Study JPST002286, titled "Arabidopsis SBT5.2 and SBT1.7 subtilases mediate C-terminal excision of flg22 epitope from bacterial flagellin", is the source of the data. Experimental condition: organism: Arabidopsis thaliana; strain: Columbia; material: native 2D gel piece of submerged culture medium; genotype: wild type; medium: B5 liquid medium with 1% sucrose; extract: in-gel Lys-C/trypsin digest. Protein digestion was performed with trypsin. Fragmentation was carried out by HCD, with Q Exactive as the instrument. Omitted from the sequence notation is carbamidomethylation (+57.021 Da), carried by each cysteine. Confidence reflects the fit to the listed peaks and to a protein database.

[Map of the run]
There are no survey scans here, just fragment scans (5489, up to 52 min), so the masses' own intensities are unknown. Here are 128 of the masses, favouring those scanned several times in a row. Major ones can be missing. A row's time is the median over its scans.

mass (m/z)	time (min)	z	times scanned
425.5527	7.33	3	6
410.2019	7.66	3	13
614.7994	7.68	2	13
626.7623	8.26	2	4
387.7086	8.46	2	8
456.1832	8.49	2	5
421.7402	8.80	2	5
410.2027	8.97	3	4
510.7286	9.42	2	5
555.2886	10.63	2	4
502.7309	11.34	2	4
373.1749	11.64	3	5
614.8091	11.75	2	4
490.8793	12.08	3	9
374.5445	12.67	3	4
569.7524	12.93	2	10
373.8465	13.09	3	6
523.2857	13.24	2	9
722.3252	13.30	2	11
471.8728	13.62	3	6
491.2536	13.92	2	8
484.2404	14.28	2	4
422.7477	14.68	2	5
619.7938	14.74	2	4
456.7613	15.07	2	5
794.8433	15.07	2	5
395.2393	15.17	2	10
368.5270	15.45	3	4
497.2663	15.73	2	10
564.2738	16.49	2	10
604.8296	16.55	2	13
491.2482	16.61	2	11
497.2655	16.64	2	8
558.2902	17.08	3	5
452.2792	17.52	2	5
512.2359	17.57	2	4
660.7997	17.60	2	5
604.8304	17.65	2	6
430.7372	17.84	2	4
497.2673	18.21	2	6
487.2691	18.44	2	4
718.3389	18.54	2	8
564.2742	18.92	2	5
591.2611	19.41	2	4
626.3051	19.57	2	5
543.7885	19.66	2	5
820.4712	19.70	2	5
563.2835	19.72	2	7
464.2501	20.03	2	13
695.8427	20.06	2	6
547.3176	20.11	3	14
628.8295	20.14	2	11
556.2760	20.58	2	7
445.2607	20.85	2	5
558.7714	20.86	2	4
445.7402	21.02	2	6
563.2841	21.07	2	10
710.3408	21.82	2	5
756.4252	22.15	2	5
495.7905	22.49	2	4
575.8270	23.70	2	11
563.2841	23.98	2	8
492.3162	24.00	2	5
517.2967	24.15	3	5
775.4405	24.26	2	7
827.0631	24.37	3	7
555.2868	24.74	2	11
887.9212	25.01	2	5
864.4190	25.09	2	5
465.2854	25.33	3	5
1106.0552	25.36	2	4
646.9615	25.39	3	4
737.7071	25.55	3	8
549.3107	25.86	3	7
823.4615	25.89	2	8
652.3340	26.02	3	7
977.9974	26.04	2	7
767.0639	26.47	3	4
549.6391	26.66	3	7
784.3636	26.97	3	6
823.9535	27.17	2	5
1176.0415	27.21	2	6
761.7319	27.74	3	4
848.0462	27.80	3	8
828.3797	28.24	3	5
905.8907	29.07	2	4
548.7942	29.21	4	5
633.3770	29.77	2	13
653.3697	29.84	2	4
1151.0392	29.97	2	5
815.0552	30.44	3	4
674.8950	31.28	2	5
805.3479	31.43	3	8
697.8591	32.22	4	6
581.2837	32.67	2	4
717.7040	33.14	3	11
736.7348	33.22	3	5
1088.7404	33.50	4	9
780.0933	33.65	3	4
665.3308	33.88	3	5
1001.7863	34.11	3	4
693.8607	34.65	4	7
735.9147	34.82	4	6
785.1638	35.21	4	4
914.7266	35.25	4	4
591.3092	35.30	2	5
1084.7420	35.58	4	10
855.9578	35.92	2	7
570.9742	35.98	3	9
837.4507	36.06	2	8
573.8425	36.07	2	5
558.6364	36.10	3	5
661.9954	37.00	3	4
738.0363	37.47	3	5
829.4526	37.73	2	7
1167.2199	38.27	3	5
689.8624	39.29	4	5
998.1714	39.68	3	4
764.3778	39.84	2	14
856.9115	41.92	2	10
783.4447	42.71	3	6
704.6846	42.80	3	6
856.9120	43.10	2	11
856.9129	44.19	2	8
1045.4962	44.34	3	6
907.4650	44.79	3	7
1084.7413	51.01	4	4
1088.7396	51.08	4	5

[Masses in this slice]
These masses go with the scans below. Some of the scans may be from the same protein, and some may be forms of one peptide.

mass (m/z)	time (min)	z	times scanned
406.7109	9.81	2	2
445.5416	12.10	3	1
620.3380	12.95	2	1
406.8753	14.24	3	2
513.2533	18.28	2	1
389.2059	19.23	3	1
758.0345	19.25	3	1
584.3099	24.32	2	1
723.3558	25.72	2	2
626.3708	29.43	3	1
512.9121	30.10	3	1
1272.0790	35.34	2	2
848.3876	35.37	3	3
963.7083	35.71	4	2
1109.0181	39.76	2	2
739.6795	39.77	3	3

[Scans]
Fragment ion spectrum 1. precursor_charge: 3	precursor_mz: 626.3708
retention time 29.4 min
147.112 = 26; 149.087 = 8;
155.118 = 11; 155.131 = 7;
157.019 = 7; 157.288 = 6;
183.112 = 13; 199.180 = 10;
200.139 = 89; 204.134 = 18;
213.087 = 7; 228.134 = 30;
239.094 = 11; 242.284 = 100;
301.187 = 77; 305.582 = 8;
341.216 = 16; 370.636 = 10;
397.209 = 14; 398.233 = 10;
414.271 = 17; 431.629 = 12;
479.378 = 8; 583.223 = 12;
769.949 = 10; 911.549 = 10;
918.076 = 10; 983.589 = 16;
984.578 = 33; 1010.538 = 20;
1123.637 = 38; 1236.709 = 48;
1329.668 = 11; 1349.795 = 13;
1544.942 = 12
Fragment assignments: 147.112 y1, 204.134 y2, 301.187 y3, 414.271 y4, 228.134 b2, 341.216 b3, 200.139 a2
Best match: NILIAVGGRPFIPDIPGK, 0.90
Protein: Glutathione reductase, chloroplastic (EMB2360, P42770, Arabidopsis thaliana)

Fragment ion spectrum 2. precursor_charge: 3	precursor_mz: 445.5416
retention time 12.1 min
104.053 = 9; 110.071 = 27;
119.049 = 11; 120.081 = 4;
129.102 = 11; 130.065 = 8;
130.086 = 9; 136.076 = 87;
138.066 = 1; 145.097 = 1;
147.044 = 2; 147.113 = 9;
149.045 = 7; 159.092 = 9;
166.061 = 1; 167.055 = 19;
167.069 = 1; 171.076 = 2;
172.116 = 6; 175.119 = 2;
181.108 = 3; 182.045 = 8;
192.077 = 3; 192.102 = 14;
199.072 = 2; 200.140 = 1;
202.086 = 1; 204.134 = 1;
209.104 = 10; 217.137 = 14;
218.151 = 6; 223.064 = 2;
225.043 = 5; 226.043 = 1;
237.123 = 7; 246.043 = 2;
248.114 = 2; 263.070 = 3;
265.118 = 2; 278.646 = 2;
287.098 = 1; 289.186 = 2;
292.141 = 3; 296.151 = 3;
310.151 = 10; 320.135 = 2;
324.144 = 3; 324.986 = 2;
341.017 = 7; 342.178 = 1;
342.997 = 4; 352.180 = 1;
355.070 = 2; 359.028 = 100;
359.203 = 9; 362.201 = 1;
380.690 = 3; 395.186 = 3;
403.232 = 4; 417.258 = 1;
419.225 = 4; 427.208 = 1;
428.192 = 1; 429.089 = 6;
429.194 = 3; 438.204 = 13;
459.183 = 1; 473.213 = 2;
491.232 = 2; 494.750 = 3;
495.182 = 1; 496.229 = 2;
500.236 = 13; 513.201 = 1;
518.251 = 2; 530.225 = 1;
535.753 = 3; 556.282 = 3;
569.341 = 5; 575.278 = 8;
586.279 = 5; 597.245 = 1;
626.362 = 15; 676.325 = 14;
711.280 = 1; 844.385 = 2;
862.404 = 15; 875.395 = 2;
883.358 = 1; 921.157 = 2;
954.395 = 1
Fragment assignments: 147.113 y1, 218.151 y2, 289.186 y3, 145.097 y3 2+, 403.232 y4, 518.251 y5, 575.278 y6, 676.325 y7, 862.404 y8, 500.236 y9 2+, 535.753 y10 2+, 586.279 y11 2+, 265.118 b2, 473.213 b4, 129.102 y1-H2O, 130.086 y1-NH3, 200.140 y2-H2O, 844.385 y8-H2O, 491.232 y9-H2O 2+, 237.123 a2, 287.098 GDN internal, 292.141 TAH-H2O internal, 310.151 TAH internal, 395.186 AHW internal, 496.229 TAHW internal, 110.071 immonium H, 136.076 immonium Y, 159.092 immonium W
Best match: YTAHWTGDNAAK, 0.99
Protein: Maltase (AT9943_LOCUS18913, A0A7G2FDZ4, Arabidopsis thaliana)

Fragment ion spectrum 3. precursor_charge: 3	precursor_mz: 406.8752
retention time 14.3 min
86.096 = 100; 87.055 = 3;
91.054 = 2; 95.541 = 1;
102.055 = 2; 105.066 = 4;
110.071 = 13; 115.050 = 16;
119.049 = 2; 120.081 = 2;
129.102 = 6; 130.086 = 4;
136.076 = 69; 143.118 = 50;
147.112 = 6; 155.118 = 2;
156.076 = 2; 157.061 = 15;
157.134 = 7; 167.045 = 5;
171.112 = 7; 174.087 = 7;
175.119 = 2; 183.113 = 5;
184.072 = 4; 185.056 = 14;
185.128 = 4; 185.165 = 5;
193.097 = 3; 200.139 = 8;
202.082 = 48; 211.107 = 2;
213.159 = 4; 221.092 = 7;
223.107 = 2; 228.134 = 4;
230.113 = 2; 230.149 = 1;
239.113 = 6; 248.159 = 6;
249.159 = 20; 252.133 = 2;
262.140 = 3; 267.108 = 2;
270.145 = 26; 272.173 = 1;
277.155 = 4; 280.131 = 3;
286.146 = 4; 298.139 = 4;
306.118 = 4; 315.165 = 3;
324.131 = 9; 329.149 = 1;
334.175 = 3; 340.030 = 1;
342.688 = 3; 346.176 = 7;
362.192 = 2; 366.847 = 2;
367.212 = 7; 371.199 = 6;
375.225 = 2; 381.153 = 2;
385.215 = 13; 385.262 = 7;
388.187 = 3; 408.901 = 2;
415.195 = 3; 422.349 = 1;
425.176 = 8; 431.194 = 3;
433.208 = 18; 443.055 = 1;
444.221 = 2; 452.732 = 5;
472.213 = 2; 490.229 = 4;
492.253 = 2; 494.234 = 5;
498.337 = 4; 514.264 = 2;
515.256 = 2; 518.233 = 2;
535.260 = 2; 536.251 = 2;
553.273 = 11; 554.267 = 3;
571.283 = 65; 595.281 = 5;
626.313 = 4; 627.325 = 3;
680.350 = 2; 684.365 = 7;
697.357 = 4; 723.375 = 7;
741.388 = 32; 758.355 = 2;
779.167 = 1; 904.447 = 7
Fragment assignments: 147.112 y1, 248.159 y2, 385.215 y3, 514.264 y4, 571.283 y5, 286.146 y5 2+, 684.365 y6, 342.688 y6 2+, 741.388 y7, 371.199 y7 2+, 904.447 y8, 452.732 y8 2+, 202.082 b2, 315.165 b3, 535.260 b5, 129.102 y1-H2O, 130.086 y1-NH3, 230.149 y2-H2O, 367.212 y3-H2O, 553.273 y5-H2O, 554.267 y5-NH3, 334.175 y6-NH3 2+, 723.375 y7-H2O, 362.192 y7-H2O 2+, 444.221 y8-NH3 2+, 184.072 b2-H2O, 185.056 b2-NH3, 298.139 b3-NH3, 518.233 b5-NH3, 174.087 a2, 143.118 GI-CO internal, 171.112 GI internal, 193.097 YG-CO internal, 200.139 NL-CO internal, 221.092 YG internal, 228.134 NL internal, 239.113 HT internal, 249.159 LY-CO internal, 267.108 EH internal, 277.155 LY internal, 306.118 GEH-H2O internal, 324.131 GEH internal, 425.176 GEHT internal, 86.096 immonium L/I, 87.055 immonium N, 102.055 immonium E, 110.071 immonium H, 136.076 immonium Y
Best match: SNLYGIGEHTK, 0.99
Protein: Maltase (AT9943_LOCUS18913, A0A7G2FDZ4, Arabidopsis thaliana)

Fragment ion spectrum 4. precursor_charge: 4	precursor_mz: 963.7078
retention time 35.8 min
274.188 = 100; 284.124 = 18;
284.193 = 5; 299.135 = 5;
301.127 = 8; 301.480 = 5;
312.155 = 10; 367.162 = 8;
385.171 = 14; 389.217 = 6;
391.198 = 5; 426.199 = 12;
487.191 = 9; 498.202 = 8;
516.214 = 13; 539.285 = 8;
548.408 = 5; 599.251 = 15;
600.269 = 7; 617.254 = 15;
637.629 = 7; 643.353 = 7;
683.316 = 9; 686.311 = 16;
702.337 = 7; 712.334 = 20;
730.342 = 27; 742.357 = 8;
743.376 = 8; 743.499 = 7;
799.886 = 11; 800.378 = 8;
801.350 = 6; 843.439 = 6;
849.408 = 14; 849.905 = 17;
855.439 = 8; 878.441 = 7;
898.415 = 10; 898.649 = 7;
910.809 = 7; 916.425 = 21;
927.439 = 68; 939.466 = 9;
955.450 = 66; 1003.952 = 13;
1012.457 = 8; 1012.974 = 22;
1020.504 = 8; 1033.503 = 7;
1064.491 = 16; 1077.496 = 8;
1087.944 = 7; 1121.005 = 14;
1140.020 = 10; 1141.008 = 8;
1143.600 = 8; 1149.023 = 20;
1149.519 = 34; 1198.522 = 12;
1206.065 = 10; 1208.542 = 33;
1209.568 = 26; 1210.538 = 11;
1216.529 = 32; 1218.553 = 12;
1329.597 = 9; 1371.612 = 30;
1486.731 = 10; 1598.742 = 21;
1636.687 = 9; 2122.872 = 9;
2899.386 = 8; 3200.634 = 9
Fragment assignments: 274.188 y2, 389.217 y3, 683.316 y5, 927.439 y7, 1064.491 y8, 1208.542 y10, 1371.612 y11, 686.311 y11 2+, 1598.742 y13, 799.886 y13 2+, 849.408 y14 2+, 955.450 y16 2+, 1012.457 y17 2+, 1149.023 y20 2+, 843.439 b8, 898.415 y15-NH3 2+, 1003.952 y17-NH3 2+, 1140.020 y20-H2O 2+, 284.124 PGE internal, 301.127 WN internal, 312.155 PDV internal, 385.171 PGET internal, 391.198 NLY internal, 426.199 NPDV internal, 487.191 WNAD internal, 516.214 PGETM internal, 539.285 PDVNL internal, 849.905 y14 2+ 13C, 1149.519 y20 2+ 13C
Best match: LIPGETMTLWNADIGSENPDVNLYGSHPFYMDVR, 0.90
Protein: Maltase (AT9943_LOCUS18913, A0A7G2FDZ4, Arabidopsis thaliana)

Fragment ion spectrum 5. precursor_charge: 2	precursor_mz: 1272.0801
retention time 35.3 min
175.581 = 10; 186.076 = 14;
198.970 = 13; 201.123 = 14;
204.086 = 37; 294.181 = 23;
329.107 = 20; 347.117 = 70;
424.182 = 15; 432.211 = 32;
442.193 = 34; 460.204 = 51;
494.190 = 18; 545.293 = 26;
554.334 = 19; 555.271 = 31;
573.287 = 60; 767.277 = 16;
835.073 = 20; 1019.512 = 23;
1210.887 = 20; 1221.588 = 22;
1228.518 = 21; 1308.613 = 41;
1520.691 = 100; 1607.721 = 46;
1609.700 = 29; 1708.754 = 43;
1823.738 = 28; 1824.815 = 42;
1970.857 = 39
Fragment assignments: 294.181 y2, 554.334 y4, 1019.512 y8, 1221.588 y10, 1308.613 y11, 1520.691 y13, 1607.721 y14, 1708.754 y15, 1970.857 y17, 347.117 b4, 460.204 b5, 573.287 b6, 329.107 b4-H2O, 442.193 b5-H2O, 555.271 b6-H2O, 432.211 a5, 545.293 a6
Best match: SSGDILFDTSPDSSDSNTYFIFK, 0.99
Protein: Maltase (AT9943_LOCUS18913, A0A7G2FDZ4, Arabidopsis thaliana)

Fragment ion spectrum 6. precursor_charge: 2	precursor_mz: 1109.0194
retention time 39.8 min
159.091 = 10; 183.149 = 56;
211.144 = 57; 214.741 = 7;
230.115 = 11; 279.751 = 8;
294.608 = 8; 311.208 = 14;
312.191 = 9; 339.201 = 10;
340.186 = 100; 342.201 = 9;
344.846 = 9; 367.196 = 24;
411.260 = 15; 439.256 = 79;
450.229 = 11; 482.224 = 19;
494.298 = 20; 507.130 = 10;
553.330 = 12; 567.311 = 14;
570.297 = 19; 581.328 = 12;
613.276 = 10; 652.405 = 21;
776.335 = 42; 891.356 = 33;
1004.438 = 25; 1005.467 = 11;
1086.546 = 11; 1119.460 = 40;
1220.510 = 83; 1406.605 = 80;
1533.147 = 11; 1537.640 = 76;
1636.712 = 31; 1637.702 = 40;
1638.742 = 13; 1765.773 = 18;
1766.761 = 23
Fragment assignments: 367.196 y3, 482.224 y4, 613.276 y5, 776.335 y6, 891.356 y7, 1004.438 y8, 1119.460 y9, 1220.510 y10, 1406.605 y11, 1537.640 y12, 1636.712 y13, 1765.773 y14, 339.201 b4, 581.328 b6, 311.208 a4, 183.149 IP-CO internal, 211.144 IP internal, 340.186 PLE internal, 342.201 LEV internal, 439.256 PLEV internal, 570.297 PLEVM internal, 159.091 immonium W, 1637.702 y13 13C, 1766.761 y14 13C
Best match: AGIPLEVMWTDIDYMDGYK, 0.99
Protein: Maltase (AT9943_LOCUS18913, A0A7G2FDZ4, Arabidopsis thaliana)

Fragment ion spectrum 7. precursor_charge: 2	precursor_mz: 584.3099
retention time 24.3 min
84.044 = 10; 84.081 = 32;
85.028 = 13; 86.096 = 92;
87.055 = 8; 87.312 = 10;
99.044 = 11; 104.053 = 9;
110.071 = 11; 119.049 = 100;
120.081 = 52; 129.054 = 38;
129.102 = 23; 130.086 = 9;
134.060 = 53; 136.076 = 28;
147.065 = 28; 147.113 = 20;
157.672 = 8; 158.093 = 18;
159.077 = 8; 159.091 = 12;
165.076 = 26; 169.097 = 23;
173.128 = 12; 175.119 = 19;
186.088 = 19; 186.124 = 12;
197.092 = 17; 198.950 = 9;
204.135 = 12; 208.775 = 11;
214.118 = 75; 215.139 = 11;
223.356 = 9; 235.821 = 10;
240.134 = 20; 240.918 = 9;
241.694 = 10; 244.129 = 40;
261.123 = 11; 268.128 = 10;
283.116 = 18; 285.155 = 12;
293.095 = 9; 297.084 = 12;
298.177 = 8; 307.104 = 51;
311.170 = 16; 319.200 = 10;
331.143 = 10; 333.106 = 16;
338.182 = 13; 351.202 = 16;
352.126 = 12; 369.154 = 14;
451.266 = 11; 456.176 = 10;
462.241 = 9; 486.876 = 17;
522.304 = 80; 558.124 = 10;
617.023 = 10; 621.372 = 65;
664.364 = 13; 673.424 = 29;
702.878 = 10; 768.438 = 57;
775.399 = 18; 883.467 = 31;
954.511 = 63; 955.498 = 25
Fragment assignments: 175.119 y1, 338.182 y2, 451.266 y3, 522.304 y4, 621.372 y5, 768.438 y6, 883.467 y7, 954.511 y8, 214.118 b2, 285.155 b3, 158.093 y1-NH3, 197.092 b2-NH3, 268.128 b3-NH3, 186.124 a2, 186.088 NA internal, 86.096 immonium L/I, 87.055 immonium N, 120.081 immonium F, 136.076 immonium Y
Best match: VNADFVALYR, 0.99
Protein: Probable pectinesterase/pectinesterase inhibitor 12 (PME12, O48711, Arabidopsis thaliana)

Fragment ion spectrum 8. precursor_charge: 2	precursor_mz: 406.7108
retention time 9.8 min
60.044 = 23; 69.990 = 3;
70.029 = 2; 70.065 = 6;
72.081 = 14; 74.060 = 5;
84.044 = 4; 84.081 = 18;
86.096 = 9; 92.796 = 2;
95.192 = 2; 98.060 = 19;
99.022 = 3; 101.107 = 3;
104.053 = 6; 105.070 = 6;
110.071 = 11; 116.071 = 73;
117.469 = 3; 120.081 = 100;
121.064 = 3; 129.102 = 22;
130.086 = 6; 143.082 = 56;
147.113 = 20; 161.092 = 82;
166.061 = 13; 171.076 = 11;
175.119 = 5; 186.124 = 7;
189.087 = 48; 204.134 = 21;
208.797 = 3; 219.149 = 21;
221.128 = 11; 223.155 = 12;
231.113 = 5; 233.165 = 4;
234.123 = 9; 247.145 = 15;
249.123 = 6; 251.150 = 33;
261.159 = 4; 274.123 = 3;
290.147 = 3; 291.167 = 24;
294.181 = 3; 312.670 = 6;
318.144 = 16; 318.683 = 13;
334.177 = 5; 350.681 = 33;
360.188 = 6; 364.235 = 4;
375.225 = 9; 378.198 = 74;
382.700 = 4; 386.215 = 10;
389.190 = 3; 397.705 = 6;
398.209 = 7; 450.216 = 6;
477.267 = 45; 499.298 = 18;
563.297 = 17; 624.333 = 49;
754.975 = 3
Fragment assignments: 147.113 y1, 204.134 y2, 291.167 y3, 378.198 y4, 477.267 y5, 624.333 y6, 312.670 y6 2+, 189.087 b2, 129.102 y1-H2O, 130.086 y1-NH3, 186.124 y2-H2O, 360.188 y4-H2O, 171.076 b2-H2O, 318.144 b3-H2O, 60.044 a1, 161.092 a2, 397.705 prec-H2O 2+, 219.149 FV-CO internal, 221.128 TF-CO internal, 231.113 TF-H2O internal, 247.145 FV internal, 249.123 TF internal, 334.177 FVS internal, 72.081 immonium V, 74.060 immonium T, 84.081 immonium K-NH3, 101.107 immonium K, 120.081 immonium F
Best match: STFVSSGK, 0.99
Protein: Maltase (AT9943_LOCUS18913, A0A7G2FDZ4, Arabidopsis thaliana)

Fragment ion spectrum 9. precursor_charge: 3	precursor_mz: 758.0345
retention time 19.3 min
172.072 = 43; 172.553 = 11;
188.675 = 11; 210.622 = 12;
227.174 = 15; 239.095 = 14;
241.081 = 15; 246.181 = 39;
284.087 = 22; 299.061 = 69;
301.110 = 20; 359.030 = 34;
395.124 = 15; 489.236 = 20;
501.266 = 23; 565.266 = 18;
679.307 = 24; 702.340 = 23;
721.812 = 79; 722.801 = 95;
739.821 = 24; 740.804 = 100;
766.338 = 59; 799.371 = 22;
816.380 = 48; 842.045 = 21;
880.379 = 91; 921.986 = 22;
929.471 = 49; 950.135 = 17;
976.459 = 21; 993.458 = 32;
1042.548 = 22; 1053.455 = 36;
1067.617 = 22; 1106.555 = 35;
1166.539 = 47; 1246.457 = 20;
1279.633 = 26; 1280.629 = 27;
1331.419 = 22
Fragment assignments: 246.181 y2, 565.266 y5, 679.307 y6, 766.338 y7, 880.379 y8, 993.458 y9, 1106.555 y10, 921.986 y18 2+, 172.072 b2, 301.110 b3, 1053.455 b11, 1166.539 b12, 1279.633 b13, 501.266 y5-CH4SO, 702.340 y7-CH4SO, 816.380 y8-CH4SO, 929.471 y9-CH4SO, 1042.548 y10-CH4SO, 284.087 b3-NH3, 1280.629 b13 13C
Best match: GNEEAGTTHGVLLLNSNGM[Oxidation]DVK, 0.99
Protein: Maltase (AT9943_LOCUS18913, A0A7G2FDZ4, Arabidopsis thaliana)

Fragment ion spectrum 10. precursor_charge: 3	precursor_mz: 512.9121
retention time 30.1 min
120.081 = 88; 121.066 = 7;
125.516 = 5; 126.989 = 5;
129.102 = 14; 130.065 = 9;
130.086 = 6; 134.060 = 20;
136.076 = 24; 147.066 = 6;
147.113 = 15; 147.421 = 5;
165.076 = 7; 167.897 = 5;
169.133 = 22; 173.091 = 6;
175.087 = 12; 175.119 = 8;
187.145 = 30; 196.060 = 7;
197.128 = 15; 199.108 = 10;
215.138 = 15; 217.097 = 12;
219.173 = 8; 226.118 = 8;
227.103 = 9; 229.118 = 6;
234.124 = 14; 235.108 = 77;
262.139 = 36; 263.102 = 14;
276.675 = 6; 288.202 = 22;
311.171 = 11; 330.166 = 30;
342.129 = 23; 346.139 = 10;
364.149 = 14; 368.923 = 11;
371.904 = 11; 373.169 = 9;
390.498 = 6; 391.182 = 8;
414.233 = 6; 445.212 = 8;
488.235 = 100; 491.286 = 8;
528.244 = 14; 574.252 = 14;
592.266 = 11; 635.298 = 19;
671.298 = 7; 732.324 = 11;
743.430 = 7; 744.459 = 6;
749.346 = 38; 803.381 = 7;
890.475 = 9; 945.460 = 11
Fragment assignments: 147.113 y1, 262.139 y2, 391.182 y3, 488.235 y4, 635.298 y5, 749.346 y6, 945.460 y8, 263.102 b2, 364.149 b3, 592.266 b5, 129.102 y1-H2O, 130.086 y1-NH3, 373.169 y3-H2O, 732.324 y6-NH3, 346.139 b3-H2O, 574.252 b5-H2O, 671.298 b6-H2O, 235.108 a2, 169.133 PV-CO internal, 187.145 TL-CO internal, 197.128 PV internal, 199.108 PE-CO internal, 215.138 TL internal, 227.103 PE internal, 229.118 LD internal, 311.171 PVN internal, 330.166 TLD internal, 342.129 PED internal, 120.081 immonium F
Best match: DFTLDPVNFPEDK, 0.99
Protein: Maltase (AT9943_LOCUS18913, A0A7G2FDZ4, Arabidopsis thaliana)

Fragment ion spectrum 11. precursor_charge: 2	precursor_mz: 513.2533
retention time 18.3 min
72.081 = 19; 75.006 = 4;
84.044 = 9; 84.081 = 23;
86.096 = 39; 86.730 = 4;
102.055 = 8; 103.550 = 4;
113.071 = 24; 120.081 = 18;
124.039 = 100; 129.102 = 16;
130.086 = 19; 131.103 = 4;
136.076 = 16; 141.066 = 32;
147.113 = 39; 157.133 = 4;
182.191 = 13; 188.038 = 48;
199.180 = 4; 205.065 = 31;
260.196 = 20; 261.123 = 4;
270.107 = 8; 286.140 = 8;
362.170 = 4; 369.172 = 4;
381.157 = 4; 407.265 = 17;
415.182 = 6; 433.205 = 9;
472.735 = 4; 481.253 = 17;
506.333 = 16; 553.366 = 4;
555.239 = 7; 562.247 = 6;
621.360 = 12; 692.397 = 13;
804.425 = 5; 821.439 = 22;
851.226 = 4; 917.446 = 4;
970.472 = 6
Fragment assignments: 147.113 y1, 260.196 y2, 407.265 y3, 506.333 y4, 621.360 y5, 692.397 y6, 821.439 y7, 205.065 b2, 129.102 y1-H2O, 130.086 y1-NH3, 141.066 b2-CH4SO, 270.107 b3-CH4SO, 555.239 b6-CH4SO, 481.253 prec-CH4SO 2+, 286.140 ADV internal, 362.170 DVF internal, 415.182 EADV internal, 433.205 ADVF internal, 72.081 immonium V, 84.044 immonium E-H2O, 84.081 immonium K-NH3, 86.096 immonium L/I, 102.055 immonium E, 120.081 immonium F
Best match: GM[Oxidation]EADVFIK, 0.99
Protein: Maltase (AT9943_LOCUS18913, A0A7G2FDZ4, Arabidopsis thaliana)

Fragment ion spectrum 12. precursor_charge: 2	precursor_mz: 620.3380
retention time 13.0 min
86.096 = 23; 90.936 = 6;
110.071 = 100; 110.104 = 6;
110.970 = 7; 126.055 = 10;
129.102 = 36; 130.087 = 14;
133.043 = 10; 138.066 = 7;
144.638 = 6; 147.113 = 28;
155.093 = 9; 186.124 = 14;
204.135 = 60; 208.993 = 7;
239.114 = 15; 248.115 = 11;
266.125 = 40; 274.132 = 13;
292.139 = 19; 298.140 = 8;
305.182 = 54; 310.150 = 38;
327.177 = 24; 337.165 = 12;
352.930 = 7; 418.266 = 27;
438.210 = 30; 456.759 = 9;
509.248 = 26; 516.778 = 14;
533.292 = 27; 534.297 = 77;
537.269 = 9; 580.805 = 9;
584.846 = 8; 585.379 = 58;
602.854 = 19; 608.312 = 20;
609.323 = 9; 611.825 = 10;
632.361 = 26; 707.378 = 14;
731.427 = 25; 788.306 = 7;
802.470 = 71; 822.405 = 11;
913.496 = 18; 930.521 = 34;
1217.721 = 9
Fragment assignments: 147.113 y1, 204.135 y2, 305.182 y3, 418.266 y4, 533.292 y5, 632.361 y6, 731.427 y7, 802.470 y8, 930.521 y9, 534.297 y10 2+, 310.150 b3, 438.210 b4, 509.248 b5, 608.312 b6, 707.378 b7, 822.405 b8, 129.102 y1-H2O, 130.087 y1-NH3, 186.124 y2-H2O, 913.496 y9-NH3, 456.759 y9-H2O 2+, 292.139 b3-H2O, 611.825 prec-NH3 2+, 239.114 TH internal, 266.125 HQ internal, 337.165 HQA internal, 86.096 immonium L/I, 110.071 immonium H
Best match: ATHQAVVDITGK, 0.99
Protein: Maltase (AT9943_LOCUS18913, A0A7G2FDZ4, Arabidopsis thaliana)

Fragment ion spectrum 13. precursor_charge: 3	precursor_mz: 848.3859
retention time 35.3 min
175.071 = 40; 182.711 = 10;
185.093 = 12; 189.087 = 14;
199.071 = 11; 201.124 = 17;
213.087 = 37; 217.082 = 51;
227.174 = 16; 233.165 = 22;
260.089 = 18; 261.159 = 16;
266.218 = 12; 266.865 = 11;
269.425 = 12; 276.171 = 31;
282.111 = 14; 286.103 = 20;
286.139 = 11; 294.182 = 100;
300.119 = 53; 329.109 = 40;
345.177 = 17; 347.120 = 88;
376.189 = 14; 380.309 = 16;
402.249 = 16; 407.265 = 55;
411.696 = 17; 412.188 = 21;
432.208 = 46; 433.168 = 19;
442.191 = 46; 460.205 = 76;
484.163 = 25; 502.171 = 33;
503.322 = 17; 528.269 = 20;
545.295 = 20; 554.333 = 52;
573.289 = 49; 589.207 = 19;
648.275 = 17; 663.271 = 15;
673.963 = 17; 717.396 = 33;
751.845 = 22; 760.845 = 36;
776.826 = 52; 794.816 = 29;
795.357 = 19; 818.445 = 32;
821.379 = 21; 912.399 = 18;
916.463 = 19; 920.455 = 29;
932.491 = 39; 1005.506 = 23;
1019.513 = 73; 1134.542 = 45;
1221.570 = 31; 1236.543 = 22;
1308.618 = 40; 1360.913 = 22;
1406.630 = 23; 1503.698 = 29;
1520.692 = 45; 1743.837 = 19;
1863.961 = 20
The same neutral mass as scan 5, at another charge and at about the same time. The peaks in common include scan 5's b5, b6, y2, y4, y8, y10, y11 and y13.
Fragment assignments: 294.182 y2, 407.265 y3, 554.333 y4, 717.396 y5, 818.445 y6, 932.491 y7, 1019.513 y8, 1134.542 y9, 1221.570 y10, 1308.618 y11, 1520.692 y13, 760.845 y13 2+, 912.399 y16 2+, 175.071 b2, 347.120 b4, 460.205 b5, 573.289 b6, 276.171 y2-H2O, 751.845 y13-H2O 2+, 795.357 y14-H2O 2+, 329.109 b4-H2O, 442.191 b5-H2O, 432.208 a5, 545.295 a6, 185.093 SP internal, 189.087 TS internal, 199.071 DT-H2O internal, 213.087 PD internal, 217.082 DT internal, 227.174 IL internal, 233.165 LF-CO internal, 260.089 SGD internal, 261.159 LF internal, 282.111 SPD-H2O internal, 286.139 GDI internal, 300.119 SPD internal, 376.189 LFD internal, 412.188 TYF internal, 589.207 PDSSDS internal
Best match: SSGDILFDTSPDSSDSNTYFIFK, 0.99
Protein: Maltase (AT9943_LOCUS18913, A0A7G2FDZ4, Arabidopsis thaliana)

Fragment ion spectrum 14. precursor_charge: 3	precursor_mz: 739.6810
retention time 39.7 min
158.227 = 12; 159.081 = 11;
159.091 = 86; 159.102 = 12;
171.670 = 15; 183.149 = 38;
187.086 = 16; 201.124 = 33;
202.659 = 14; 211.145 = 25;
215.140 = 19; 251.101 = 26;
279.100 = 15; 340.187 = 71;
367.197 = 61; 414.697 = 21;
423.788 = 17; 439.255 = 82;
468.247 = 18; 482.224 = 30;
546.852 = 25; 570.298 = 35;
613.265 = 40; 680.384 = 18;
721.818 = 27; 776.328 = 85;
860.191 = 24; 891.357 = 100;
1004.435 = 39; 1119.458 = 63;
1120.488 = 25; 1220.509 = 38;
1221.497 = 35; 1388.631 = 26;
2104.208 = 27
The same neutral mass as scan 6, at another charge and at about the same time. Recurring here: scan 6's y3, y4, y5, y6, y7, y8, y9 and y10.
Fragment assignments: 367.197 y3, 482.224 y4, 613.265 y5, 776.328 y6, 891.357 y7, 1004.435 y8, 1119.458 y9, 1220.509 y10, 183.149 IP-CO internal, 211.145 IP internal, 340.187 PLE internal, 439.255 PLEV internal, 570.298 PLEVM internal, 159.091 immonium W
Best match: AGIPLEVMWTDIDYMDGYK, 0.99
Protein: Maltase (AT9943_LOCUS18913, A0A7G2FDZ4, Arabidopsis thaliana)

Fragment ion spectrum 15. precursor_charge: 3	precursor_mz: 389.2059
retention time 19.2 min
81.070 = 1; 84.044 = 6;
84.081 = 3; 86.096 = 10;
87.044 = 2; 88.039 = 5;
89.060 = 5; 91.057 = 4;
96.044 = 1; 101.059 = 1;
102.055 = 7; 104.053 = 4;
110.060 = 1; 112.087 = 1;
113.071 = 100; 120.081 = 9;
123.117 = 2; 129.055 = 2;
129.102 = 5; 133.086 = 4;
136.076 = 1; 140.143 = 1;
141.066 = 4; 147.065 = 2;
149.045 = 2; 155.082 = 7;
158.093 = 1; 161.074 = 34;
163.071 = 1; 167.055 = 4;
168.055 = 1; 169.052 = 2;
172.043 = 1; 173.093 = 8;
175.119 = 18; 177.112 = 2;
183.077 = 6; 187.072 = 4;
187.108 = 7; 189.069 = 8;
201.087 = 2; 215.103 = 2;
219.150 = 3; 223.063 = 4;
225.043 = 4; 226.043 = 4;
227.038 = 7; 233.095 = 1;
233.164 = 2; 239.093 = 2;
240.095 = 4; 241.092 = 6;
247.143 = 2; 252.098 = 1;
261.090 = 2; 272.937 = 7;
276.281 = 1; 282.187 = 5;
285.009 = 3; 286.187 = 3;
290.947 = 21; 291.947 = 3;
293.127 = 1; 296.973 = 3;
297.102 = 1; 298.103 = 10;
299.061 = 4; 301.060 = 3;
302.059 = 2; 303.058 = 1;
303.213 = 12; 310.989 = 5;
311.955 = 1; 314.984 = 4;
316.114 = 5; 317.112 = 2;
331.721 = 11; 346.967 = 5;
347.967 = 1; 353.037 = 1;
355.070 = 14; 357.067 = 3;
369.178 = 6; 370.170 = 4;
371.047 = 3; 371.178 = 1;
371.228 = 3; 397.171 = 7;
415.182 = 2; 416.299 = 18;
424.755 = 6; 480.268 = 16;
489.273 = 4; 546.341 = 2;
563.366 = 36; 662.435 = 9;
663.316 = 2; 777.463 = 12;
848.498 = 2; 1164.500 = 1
Fragment assignments: 175.119 y1, 303.213 y2, 416.299 y3, 563.366 y4, 282.187 y4 2+, 662.435 y5, 331.721 y5 2+, 777.463 y6, 848.498 y7, 424.755 y7 2+, 489.273 y8 2+, 189.069 b2, 158.093 y1-NH3, 286.187 y2-NH3, 546.341 y4-NH3, 480.268 y8-H2O 2+, 161.074 a2, 298.103 EAD-H2O internal, 316.114 EAD internal, 415.182 EADV internal, 84.044 immonium E-H2O, 84.081 immonium K-NH3, 86.096 immonium L/I, 88.039 immonium D, 102.055 immonium E, 104.053 immonium M, 112.087 immonium R-NH3, 120.081 immonium F
Best match: GMEADVFIKR, 0.99
Protein: Maltase (AT9943_LOCUS18913, A0A7G2FDZ4, Arabidopsis thaliana)

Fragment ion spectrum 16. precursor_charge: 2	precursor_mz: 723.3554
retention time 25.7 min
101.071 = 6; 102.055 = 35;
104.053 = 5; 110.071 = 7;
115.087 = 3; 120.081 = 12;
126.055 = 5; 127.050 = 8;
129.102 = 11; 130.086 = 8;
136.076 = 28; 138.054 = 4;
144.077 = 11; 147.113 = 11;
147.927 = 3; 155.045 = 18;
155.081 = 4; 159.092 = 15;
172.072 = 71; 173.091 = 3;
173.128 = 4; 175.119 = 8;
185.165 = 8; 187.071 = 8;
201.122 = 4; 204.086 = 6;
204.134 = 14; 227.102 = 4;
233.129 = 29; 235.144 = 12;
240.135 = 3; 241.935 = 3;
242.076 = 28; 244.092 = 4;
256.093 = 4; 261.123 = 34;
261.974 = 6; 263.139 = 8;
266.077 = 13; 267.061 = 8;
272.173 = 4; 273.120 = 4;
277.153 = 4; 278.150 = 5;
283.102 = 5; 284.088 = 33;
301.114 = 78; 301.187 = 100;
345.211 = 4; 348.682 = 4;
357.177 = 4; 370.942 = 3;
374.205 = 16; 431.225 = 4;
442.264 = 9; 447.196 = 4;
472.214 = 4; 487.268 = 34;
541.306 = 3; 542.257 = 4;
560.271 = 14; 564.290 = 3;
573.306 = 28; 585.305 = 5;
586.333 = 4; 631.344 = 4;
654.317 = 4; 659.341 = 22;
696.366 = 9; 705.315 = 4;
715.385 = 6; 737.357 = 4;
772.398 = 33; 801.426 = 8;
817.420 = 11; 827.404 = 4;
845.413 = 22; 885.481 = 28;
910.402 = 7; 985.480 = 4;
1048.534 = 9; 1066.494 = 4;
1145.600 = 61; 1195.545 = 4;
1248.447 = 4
Fragment assignments: 147.113 y1, 204.134 y2, 301.187 y3, 487.268 y4, 586.333 y5, 772.398 y7, 885.481 y8, 1048.534 y9, 1145.600 y10, 573.306 y10 2+, 172.072 b2, 301.114 b3, 129.102 y1-H2O, 130.086 y1-NH3, 155.045 b2-NH3, 283.102 b3-H2O, 284.088 b3-NH3, 144.077 a2, 273.120 a3, 155.081 PG internal, 187.071 GE internal, 227.102 EP internal, 233.129 PY-CO internal, 261.123 PY internal, 277.153 YL internal, 374.205 PYL internal, 431.225 PYLG internal, 560.271 PYLGE internal, 659.341 PYLGEV internal, 102.055 immonium E, 136.076 immonium Y, 159.092 immonium W
Best match: NGEPYLGEVWPGK, 0.99
Protein: Maltase (AT9943_LOCUS18913, A0A7G2FDZ4, Arabidopsis thaliana)

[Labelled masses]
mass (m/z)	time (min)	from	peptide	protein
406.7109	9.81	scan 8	STFVSSGK	Maltase (A0A7G2FDZ4)
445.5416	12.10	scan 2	YTAHWTGDNAAK	Maltase (A0A7G2FDZ4)
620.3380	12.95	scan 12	ATHQAVVDITGK	Maltase (A0A7G2FDZ4)
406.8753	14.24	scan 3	SNLYGIGEHTK	Maltase (A0A7G2FDZ4)
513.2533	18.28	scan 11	GM[Oxidation]EADVFIK	Maltase (A0A7G2FDZ4)
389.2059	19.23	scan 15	GMEADVFIKR	Maltase (A0A7G2FDZ4)
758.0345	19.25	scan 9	GNEEAGTTHGVLLLNSNGM[Oxidation]DVK	Maltase (A0A7G2FDZ4)
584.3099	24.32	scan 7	VNADFVALYR	PME12
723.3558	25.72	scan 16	NGEPYLGEVWPGK	Maltase (A0A7G2FDZ4)
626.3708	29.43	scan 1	NILIAVGGRPFIPDIPGK	EMB2360
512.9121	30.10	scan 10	DFTLDPVNFPEDK	Maltase (A0A7G2FDZ4)
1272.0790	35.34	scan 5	SSGDILFDTSPDSSDSNTYFIFK	Maltase (A0A7G2FDZ4)
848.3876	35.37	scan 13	SSGDILFDTSPDSSDSNTYFIFK	Maltase (A0A7G2FDZ4)
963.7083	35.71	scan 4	LIPGETMTLWNADIGSENPDVNLYGSHPFYMDVR	Maltase (A0A7G2FDZ4)
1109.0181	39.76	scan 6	AGIPLEVMWTDIDYMDGYK	Maltase (A0A7G2FDZ4)
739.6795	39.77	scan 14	AGIPLEVMWTDIDYMDGYK	Maltase (A0A7G2FDZ4)

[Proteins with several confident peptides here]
- Scans 2, 3, 4, 5, 6, 8, 9, 10, 11, 12, 13, 14, 15 and 16: 12 peptides of Maltase (AT9943_LOCUS18913, A0A7G2FDZ4, Arabidopsis thaliana). These scans cover residues 577-599, 614-624, 629-662, 666-687, 759-790, 825-847, 946-957 and 965-984 of its 1324 residues.